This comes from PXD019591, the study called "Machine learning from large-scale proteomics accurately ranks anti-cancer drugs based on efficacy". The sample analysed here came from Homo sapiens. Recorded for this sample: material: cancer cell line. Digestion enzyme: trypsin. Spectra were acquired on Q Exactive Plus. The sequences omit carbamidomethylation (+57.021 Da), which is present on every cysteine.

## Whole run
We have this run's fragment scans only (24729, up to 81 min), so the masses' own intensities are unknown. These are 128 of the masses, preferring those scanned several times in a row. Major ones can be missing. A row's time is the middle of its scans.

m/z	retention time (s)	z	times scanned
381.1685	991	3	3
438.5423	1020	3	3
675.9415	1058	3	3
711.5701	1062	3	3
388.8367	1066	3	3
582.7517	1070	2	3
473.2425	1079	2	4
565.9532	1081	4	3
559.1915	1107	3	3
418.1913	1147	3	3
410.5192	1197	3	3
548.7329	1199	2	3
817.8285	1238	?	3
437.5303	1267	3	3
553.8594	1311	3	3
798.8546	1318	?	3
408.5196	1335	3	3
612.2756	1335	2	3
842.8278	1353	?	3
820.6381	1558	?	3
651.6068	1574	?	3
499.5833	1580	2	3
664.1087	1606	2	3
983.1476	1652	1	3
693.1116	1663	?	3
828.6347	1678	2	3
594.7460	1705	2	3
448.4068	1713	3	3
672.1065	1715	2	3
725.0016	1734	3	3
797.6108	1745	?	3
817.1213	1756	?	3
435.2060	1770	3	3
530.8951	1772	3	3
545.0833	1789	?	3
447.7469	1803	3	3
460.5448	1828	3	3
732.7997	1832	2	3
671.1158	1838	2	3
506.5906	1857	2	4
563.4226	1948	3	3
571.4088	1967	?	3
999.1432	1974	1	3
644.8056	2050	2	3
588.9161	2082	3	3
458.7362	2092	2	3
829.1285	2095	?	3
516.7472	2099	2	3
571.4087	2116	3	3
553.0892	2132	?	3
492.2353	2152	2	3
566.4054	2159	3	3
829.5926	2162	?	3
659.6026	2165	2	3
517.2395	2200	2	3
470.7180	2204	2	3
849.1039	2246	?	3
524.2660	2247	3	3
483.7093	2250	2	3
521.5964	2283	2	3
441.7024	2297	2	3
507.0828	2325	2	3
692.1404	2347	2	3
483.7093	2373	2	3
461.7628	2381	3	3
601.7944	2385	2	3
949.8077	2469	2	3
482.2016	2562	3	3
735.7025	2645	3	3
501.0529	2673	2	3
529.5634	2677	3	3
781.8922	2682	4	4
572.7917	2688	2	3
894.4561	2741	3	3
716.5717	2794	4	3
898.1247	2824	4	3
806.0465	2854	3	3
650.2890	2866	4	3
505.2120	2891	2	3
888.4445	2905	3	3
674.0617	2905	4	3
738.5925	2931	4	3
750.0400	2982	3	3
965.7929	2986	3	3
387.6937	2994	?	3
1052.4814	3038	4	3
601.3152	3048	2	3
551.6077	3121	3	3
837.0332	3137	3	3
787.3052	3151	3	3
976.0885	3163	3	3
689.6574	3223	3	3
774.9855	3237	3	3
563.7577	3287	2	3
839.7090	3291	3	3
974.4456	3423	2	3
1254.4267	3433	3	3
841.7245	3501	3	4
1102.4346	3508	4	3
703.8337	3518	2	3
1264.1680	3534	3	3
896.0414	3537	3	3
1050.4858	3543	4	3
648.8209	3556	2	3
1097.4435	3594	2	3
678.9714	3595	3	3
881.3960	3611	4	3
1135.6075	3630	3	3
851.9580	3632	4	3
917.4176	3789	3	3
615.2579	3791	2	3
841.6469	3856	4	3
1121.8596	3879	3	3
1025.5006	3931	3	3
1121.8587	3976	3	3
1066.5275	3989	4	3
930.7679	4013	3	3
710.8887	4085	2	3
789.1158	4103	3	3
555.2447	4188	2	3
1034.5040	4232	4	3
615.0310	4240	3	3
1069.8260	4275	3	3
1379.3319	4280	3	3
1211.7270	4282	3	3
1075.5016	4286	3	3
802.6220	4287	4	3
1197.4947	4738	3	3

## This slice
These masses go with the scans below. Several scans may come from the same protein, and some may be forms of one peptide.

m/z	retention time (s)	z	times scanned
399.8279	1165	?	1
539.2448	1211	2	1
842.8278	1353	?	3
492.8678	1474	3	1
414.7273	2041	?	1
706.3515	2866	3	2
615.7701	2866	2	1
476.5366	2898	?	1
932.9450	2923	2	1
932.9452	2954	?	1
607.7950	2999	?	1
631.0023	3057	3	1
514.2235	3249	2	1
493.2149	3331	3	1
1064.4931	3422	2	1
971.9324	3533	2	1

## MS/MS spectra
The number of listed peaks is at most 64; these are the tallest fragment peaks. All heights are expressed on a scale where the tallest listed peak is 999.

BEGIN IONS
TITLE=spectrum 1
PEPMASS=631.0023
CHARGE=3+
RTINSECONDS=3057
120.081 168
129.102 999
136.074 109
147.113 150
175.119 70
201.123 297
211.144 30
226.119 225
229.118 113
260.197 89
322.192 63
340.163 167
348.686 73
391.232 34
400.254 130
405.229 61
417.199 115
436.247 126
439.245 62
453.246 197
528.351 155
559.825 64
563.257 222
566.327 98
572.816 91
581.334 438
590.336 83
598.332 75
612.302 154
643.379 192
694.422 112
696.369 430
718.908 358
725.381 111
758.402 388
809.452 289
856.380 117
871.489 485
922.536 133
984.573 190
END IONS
Putative peptide: DLKPQNLLIDDKGT(ph)IK, 99%
Interpreted peaks: 147.11 y1, 260.20 y2, 856.38 y7, 229.12 b2, 696.37 b6, 348.69 b6++, 809.45 b7, 405.23 b7++, 922.54 b8, 129.10 y1-H2O, 400.25 y4-H3PO4, 528.35 y5-H3PO4, 643.38 y6-H3PO4, 322.19 y6-H3PO4++, 758.40 y7-H3PO4, 871.49 y8-H3PO4, 436.25 y8-H3PO4++, 984.57 y9-H3PO4, 718.91 y13-H3PO4++, 201.12 a2, 226.12 internal PQ, 340.16 internal PQN, 453.25 internal PQNL, 566.33 internal PQNLL

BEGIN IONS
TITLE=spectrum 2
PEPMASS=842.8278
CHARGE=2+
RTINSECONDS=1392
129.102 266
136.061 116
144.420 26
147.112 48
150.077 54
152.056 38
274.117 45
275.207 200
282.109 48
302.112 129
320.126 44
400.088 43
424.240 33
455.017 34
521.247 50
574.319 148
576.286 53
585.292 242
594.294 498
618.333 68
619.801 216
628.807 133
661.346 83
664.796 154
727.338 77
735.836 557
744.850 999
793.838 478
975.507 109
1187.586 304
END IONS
Putative peptide: S(ph)YS(ph)PDGKESPSDKK, 80% or SY(ph)S(ph)PDGKESPSDKK, 15%
Interpreted peaks for the leading candidate: 147.11 y1, 275.21 y2, 574.32 y5, 661.35 y6, 975.51 y9, 1187.59 y11, 594.29 y11++, 129.10 y1-H2O, 585.29 y11-H2O++, 628.81 y12-H3PO4++, 400.09 b3-H3PO4, 793.84 p-H3PO4++

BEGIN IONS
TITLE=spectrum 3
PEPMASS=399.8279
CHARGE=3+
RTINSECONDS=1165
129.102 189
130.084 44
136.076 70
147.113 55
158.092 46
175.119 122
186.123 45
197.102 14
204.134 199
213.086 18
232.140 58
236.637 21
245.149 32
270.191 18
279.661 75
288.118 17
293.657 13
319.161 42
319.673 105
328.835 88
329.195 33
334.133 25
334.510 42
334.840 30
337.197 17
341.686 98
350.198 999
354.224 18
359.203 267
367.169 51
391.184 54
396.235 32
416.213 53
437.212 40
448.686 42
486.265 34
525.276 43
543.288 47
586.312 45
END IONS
Putative peptide: KRS(ph)YS(ph)PDGK, 55% or KRSY(ph)S(ph)PDGK, 35% or KRS(ph)Y(ph)SPDGK, 10%
Interpreted peaks for the leading candidate: 147.11 y1, 204.13 y2, 319.16 y3, 416.21 y4, 129.10 y1-H2O, 130.08 y1-NH3, 186.12 y2-H2O, 354.22 b3-H3PO4, 448.69 b7-H3PO4++, 367.17 p-H3PO4+++, 136.08 Imm-Y

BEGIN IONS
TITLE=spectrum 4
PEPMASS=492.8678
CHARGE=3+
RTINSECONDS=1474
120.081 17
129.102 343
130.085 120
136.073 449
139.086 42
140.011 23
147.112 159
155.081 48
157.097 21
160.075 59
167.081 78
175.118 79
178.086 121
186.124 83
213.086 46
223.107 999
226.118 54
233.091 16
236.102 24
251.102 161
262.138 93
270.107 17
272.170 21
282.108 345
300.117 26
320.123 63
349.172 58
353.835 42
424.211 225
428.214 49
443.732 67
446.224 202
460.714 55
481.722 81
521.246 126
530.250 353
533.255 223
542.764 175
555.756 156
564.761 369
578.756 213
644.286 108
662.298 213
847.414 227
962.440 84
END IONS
Putative peptide: SYS(ph)PDGKESPSDK, 99%
Interpreted peaks: 147.11 y1, 262.14 y2, 349.17 y3, 446.22 y4, 533.26 y5, 662.30 y6, 847.41 y8, 424.21 y8++, 962.44 y9, 481.72 y9++, 530.25 y10++, 353.84 y10+++, 251.10 b2, 129.10 y1-H2O, 130.09 y1-NH3, 428.21 y4-H2O, 644.29 y6-H2O, 521.25 y10-H2O++, 564.76 y11-H3PO4++, 233.09 b2-H2O, 320.12 b3-H3PO4, 223.11 a2, 186.12 internal GK, 213.09 internal PD, 270.11 internal PDG, 282.11 internal PSD-H2O, 300.12 internal PSD

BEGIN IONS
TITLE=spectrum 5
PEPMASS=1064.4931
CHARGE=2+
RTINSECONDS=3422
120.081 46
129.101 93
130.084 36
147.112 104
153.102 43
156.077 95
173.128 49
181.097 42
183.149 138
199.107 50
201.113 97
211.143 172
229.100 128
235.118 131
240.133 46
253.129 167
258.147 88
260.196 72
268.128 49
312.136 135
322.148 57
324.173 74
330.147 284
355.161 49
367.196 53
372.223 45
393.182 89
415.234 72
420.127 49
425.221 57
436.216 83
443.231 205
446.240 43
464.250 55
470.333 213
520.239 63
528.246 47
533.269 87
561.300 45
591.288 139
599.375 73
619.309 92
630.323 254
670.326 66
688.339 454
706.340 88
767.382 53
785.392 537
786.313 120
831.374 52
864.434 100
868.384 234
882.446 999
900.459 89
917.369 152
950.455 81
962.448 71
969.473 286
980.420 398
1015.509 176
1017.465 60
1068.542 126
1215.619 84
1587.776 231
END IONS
Putative peptide: IPMTPTSSFVSPPPPTAS(ph)PH, 99%
Interpreted peaks: 156.08 y1, 253.13 y2, 420.13 y3, 786.31 y7, 980.42 y9, 211.14 b2, 443.23 b4, 235.12 y2-H2O, 322.15 y3-H3PO4, 393.18 y4-H3PO4, 591.29 y6-H3PO4, 688.34 y7-H3PO4, 785.39 y8-H3PO4, 882.45 y9-H3PO4, 969.47 y10-H3PO4, 1068.54 y11-H3PO4, 1215.62 y12-H3PO4, 1587.78 y16-H3PO4, 324.17 b3-H2O, 425.22 b4-H2O, 183.15 a2, 415.23 a4, 1015.51 p-H3PO4++, 181.10 internal TP-H2O, 199.11 internal TP, 229.10 internal PM, 312.14 internal PMT-H2O, 330.15 internal PMT, 367.20 internal PPTA, 464.25 internal PPPTA, 520.24 internal PTSSF, 528.25 internal PMTPT, 561.30 internal PPPPTA, 619.31 internal PTSSFV, 120.08 Imm-F

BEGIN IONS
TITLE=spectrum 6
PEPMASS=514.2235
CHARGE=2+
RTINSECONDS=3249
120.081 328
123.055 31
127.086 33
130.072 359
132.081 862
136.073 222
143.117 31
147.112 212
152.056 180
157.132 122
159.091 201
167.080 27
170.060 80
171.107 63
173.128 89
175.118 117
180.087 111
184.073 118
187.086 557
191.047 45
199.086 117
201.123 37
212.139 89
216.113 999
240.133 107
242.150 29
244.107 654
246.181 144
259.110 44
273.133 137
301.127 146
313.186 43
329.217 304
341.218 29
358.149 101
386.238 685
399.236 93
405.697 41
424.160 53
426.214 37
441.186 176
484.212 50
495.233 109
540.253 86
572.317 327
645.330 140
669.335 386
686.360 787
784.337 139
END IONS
Putative peptide: GWNWGT(ph)VK, 99%
Interpreted peaks: 147.11 y1, 246.18 y2, 484.21 y4, 784.34 y6, 244.11 b2, 358.15 b3, 329.22 y3-H3PO4, 386.24 y4-H3PO4, 572.32 y5-H3PO4, 686.36 y6-H3PO4, 216.11 a2, 273.13 internal WN-CO, 301.13 internal WN, 159.09 Imm-W

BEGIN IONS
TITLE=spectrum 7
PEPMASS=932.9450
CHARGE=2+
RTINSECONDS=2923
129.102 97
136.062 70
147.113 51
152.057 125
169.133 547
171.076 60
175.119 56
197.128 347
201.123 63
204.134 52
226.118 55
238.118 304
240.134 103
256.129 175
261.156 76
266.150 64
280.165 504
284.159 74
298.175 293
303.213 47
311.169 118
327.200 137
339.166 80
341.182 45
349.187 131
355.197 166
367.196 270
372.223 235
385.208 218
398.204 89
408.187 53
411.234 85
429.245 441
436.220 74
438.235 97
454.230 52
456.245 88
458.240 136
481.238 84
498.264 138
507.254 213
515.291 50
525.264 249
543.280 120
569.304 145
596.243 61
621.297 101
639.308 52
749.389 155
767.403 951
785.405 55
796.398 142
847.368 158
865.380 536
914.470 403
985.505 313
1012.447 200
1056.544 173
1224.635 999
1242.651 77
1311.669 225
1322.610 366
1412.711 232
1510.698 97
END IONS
Putative peptide: ASPVTSPAAAFPTAS(ph)PANK, 99%
Interpreted peaks: 147.11 y1, 261.16 y2, 429.25 y4, 596.24 y5, 865.38 y8, 1012.45 y9, 1322.61 y13, 1510.70 y15, 256.13 b3, 355.20 b4, 456.25 b5, 543.28 b6, 129.10 y1-H2O, 411.23 y4-H2O, 498.26 y5-H3PO4, 569.30 y6-H3PO4, 767.40 y8-H3PO4, 847.37 y8-H2O, 914.47 y9-H3PO4, 985.51 y10-H3PO4, 1056.54 y11-H3PO4, 1224.64 y13-H3PO4, 1311.67 y14-H3PO4, 1412.71 y15-H3PO4, 238.12 b3-H2O, 438.24 b5-H2O, 525.26 b6-H2O, 327.20 a4, 169.13 internal PV-CO, 197.13 internal PV, 201.12 internal VT, 240.13 internal PAA, 266.15 internal SPV-H2O, 280.17 internal PVT-H2O, 284.16 internal SPV, 298.18 internal PVT, 311.17 internal PAAA, 385.21 internal SPVT, 458.24 internal PAAAF

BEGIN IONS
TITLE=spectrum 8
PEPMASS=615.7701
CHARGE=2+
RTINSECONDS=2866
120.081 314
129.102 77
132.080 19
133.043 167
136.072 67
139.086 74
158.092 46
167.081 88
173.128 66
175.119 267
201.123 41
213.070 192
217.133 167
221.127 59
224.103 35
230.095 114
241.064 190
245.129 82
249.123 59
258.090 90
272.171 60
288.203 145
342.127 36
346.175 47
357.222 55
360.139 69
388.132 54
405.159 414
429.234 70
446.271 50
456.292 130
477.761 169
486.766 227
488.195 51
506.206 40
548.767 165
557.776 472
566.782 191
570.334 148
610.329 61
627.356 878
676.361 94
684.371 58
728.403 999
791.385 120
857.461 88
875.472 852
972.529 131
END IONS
Putative peptide: CPFTGNVS(ph)IR, 99%
Interpreted peaks: 175.12 y1, 288.20 y2, 258.09 b2, 405.16 b3, 506.21 b4, 158.09 y1-NH3, 357.22 y3-H3PO4, 456.29 y4-H3PO4, 570.33 y5-H3PO4, 627.36 y6-H3PO4, 728.40 y7-H3PO4, 875.47 y8-H3PO4, 972.53 y9-H3PO4, 486.77 y9-H3PO4++, 488.20 b4-H2O, 133.04 a1, 230.10 a2, 566.78 p-H3PO4++, 217.13 internal PF-CO, 221.13 internal FT-CO, 245.13 internal PF, 249.12 internal FT, 346.18 internal PFT, 120.08 Imm-F

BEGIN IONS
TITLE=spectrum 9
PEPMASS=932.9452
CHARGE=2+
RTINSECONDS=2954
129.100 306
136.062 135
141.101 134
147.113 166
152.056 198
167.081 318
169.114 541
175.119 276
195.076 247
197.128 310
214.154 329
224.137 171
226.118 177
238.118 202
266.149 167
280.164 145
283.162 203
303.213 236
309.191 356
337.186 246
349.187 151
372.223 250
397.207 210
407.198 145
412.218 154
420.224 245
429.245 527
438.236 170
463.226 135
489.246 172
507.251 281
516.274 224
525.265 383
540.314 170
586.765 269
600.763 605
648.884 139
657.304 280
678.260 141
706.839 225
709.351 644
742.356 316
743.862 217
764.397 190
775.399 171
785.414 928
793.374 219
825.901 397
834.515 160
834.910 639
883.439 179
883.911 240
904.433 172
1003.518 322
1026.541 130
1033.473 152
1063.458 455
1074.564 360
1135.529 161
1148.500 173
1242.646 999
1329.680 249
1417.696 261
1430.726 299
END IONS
Putative peptide: AS(ph)PVTSPAAAFPTASPANK, 98%
Interpreted peaks: 147.11 y1, 429.25 y4, 516.27 y5, 785.41 y8, 1003.52 y10, 1074.56 y11, 1242.65 y13, 1329.68 y14, 1430.73 y15, 412.22 y4-NH3, 238.12 b3-H3PO4, 337.19 b4-H3PO4, 438.24 b5-H3PO4, 525.27 b6-H3PO4, 764.40 b9-H3PO4

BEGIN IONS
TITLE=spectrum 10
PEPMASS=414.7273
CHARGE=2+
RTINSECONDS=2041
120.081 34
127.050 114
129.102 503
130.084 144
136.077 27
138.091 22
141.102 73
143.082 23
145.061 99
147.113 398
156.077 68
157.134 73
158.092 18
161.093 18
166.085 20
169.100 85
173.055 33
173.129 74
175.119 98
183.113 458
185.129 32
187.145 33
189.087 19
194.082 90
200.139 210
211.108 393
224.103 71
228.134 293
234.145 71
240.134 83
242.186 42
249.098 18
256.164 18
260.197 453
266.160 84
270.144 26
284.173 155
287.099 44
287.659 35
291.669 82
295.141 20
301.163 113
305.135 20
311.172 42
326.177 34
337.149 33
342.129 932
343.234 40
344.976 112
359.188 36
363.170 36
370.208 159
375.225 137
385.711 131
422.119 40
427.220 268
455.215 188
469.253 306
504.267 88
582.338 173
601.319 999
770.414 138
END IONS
Putative peptide: LNPEDIK, 90%
Interpreted peaks: 147.11 y1, 260.20 y2, 375.23 y3, 504.27 y4, 601.32 y5, 301.16 y5++, 228.13 b2, 129.10 y1-H2O, 130.08 y1-NH3, 242.19 y2-H2O, 211.11 b2-NH3, 200.14 a2, 342.13 internal PED, 455.22 internal PEDI

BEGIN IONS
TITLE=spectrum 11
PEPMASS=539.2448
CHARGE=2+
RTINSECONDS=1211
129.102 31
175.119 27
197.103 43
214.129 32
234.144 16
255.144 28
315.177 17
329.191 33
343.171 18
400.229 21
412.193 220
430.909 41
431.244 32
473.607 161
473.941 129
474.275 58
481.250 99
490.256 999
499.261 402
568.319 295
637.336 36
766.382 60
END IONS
Putative peptide: GRES(ph)PAAGPR, 99%
Interpreted peaks: 175.12 y1, 329.19 y3, 400.23 y4, 568.32 y6, 214.13 b2, 343.17 b3, 255.14 y2-NH3, 637.34 y7-H3PO4, 766.38 y8-H3PO4, 197.10 b2-NH3, 412.19 b4-H3PO4, 315.18 a3, 490.26 p-H3PO4++

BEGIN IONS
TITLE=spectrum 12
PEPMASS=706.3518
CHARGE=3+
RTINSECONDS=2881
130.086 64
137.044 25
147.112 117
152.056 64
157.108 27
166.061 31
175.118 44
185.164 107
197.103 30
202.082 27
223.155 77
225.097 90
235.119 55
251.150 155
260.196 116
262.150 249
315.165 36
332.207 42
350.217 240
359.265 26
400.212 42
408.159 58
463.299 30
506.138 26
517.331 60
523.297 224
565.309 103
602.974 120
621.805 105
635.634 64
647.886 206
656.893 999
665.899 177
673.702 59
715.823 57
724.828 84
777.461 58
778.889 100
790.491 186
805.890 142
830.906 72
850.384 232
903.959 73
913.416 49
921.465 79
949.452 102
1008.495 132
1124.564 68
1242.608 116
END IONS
Putative peptide: VIHLSNLPHSGYS(ph)DSAVLK, 90% or VIHLSNLPHS(ph)GYSDSAVLK, 5%
Interpreted peaks for the leading candidate: 147.11 y1, 260.20 y2, 359.27 y3, 517.33 y5, 635.63 y17+++, 350.22 b3, 463.30 b4, 777.46 b7, 130.09 y1-NH3, 921.47 y9-H3PO4, 1008.50 y10-H3PO4, 1242.61 y12-H3PO4, 621.81 y12-H3PO4++, 778.89 y15-H3PO4++, 903.96 y17-H3PO4++, 332.21 b3-H2O, 830.91 b16-H3PO4++, 185.16 a2, 315.17 internal LSN

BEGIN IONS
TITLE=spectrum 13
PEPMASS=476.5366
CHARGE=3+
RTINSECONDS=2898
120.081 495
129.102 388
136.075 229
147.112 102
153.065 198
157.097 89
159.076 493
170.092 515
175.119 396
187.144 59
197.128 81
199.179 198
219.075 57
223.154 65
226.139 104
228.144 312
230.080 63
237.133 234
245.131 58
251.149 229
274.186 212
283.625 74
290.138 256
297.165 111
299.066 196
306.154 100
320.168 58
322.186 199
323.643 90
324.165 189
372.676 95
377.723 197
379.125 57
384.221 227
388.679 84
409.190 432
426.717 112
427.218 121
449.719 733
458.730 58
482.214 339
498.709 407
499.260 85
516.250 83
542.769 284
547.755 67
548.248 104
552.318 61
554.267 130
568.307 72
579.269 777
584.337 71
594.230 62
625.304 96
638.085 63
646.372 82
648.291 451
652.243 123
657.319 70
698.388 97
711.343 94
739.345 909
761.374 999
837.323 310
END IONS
Putative peptide: NMSVHLS(ph)PCFR, 99%
Interpreted peaks: 175.12 y1, 322.19 y2, 482.21 y3, 579.27 y4, 290.14 y4++, 498.71 y7++, 548.25 y8++, 648.29 y5-H3PO4, 761.37 y6-H3PO4, 449.72 y7-H3PO4++, 542.77 y9-H3PO4++, 223.15 internal HL-CO, 237.13 internal VH, 251.15 internal HL, 306.15 internal SVH-H2O, 324.17 internal SVH, 120.08 Imm-F

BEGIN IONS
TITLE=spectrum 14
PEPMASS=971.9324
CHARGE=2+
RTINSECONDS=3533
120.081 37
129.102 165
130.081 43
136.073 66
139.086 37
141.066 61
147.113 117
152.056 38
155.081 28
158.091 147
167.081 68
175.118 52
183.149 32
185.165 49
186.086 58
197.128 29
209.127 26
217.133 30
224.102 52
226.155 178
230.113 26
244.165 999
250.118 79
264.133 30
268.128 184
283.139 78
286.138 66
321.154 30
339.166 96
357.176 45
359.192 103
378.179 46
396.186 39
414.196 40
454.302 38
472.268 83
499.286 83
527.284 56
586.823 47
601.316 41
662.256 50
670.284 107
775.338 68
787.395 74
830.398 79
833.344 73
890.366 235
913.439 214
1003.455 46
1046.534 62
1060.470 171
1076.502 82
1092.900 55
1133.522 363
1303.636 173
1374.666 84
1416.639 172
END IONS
Putative peptide: NAPSTAGLGYGS(ph)WEIDPK, 99%
Interpreted peaks: 147.11 y1, 244.17 y2, 359.19 y3, 472.27 y4, 601.32 y5, 787.40 y6, 186.09 b2, 283.14 b3, 129.10 y1-H2O, 226.16 y2-H2O, 913.44 y8-H3PO4, 1076.50 y9-H3PO4, 1133.52 y10-H3PO4, 1303.64 y12-H3PO4, 1374.67 y13-H3PO4, 830.40 y16-H3PO4++, 158.09 a2, 230.11 internal TAG, 268.13 internal PST-H2O, 286.14 internal PST, 357.18 internal APST, 414.20 internal PSTAG, 527.28 internal PSTAGL

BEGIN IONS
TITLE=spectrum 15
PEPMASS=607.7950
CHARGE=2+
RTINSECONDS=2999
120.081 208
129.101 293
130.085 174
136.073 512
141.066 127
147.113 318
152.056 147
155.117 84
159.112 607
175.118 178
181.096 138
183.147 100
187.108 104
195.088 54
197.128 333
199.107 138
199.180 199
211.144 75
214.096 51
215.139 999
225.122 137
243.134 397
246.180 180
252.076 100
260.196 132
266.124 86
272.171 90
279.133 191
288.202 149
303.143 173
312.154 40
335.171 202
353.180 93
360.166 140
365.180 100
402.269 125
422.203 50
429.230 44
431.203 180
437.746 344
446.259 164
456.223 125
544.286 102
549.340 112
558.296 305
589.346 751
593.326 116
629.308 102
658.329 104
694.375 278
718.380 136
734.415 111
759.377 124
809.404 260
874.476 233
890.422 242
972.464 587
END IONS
Putative peptide: ELGT(ph)GQFGVVK, 99%
Interpreted peaks: 147.11 y1, 246.18 y2, 402.27 y4, 549.34 y5, 734.42 y7, 972.46 y9, 243.13 b2, 129.10 y1-H2O, 130.09 y1-NH3, 874.48 y9-H3PO4, 437.75 y9-H3PO4++, 225.12 b2-H2O, 215.14 a2, 120.08 Imm-F

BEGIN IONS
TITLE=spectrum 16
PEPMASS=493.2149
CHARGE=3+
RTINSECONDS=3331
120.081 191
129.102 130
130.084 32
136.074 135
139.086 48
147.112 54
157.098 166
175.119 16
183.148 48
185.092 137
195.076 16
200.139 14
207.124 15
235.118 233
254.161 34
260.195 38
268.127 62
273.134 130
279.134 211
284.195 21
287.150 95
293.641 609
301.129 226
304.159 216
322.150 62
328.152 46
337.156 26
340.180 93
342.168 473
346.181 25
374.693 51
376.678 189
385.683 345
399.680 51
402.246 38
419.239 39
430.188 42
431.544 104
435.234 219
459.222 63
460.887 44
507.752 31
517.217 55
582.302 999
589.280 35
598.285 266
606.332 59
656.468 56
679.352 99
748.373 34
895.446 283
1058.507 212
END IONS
Putative peptide: SPHYFS(ph)PFRPY, 99%
Interpreted peaks: 279.13 y2, 435.23 y3, 582.30 y4, 679.35 y5, 340.18 y5++, 185.09 b2, 322.15 b3, 748.37 y6-H3PO4, 374.69 y6-H3PO4++, 895.45 y7-H3PO4, 1058.51 y8-H3PO4, 598.29 y9-H3PO4++, 399.68 b7-H3PO4++, 157.10 a2, 207.12 internal PH-CO, 235.12 internal PH, 254.16 internal RP, 273.13 internal HY-CO, 301.13 internal HY, 120.08 Imm-F, 136.07 Imm-Y

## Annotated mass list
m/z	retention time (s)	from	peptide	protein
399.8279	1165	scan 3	KRS(ph)YS(ph)PDGK (site uncertain)	MATR3
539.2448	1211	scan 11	GRES(ph)PAAGPR	BAZ2A
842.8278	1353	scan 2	S(ph)YS(ph)PDGKESPSDKK (site uncertain)	MATR3
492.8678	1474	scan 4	SYS(ph)PDGKESPSDK	MATR3
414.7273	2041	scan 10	LNPEDIK	ACLY
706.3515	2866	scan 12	VIHLSNLPHSGYS(ph)DSAVLK (site uncertain)	MATR3
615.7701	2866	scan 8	CPFTGNVS(ph)IR	RPS11
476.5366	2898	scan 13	NMSVHLS(ph)PCFR	RPS11
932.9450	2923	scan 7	ASPVTSPAAAFPTAS(ph)PANK	BAZ2A
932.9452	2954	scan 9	AS(ph)PVTSPAAAFPTASPANK	BAZ2A
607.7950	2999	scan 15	ELGT(ph)GQFGVVK	BTK
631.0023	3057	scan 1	DLKPQNLLIDDKGT(ph)IK	CDK1
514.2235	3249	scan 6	GWNWGT(ph)VK	SSRP1
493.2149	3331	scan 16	SPHYFS(ph)PFRPY	SRSF9
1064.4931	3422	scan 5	IPMTPTSSFVSPPPPTAS(ph)PH	IRF2BP2
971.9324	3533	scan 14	NAPSTAGLGYGS(ph)WEIDPK	BTK

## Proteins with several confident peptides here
- Scans 2, 3, 4 and 12: 4 peptides of Matrin-3 (MATR3, P43243). These scans cover residues 497-515 and 594-609 of its 847 residues.
- Scans 7, 9 and 11: 2 peptides of Bromodomain adjacent to zinc finger domain protein 2A (BAZ2A, Q9UIF9). These scans cover residues 495-513 and 1767-1776 of its 1905 residues.
- Scans 8 and 13: 2 peptides of Small ribosomal subunit protein uS17 (RPS11, P62280). These scans cover residues 60-69 and 108-118 of its 158 residues.
- Scans 14 and 15: 2 peptides of Tyrosine-protein kinase BTK (BTK, Q06187). These scans cover residues 383-400 and 407-417 of its 659 residues.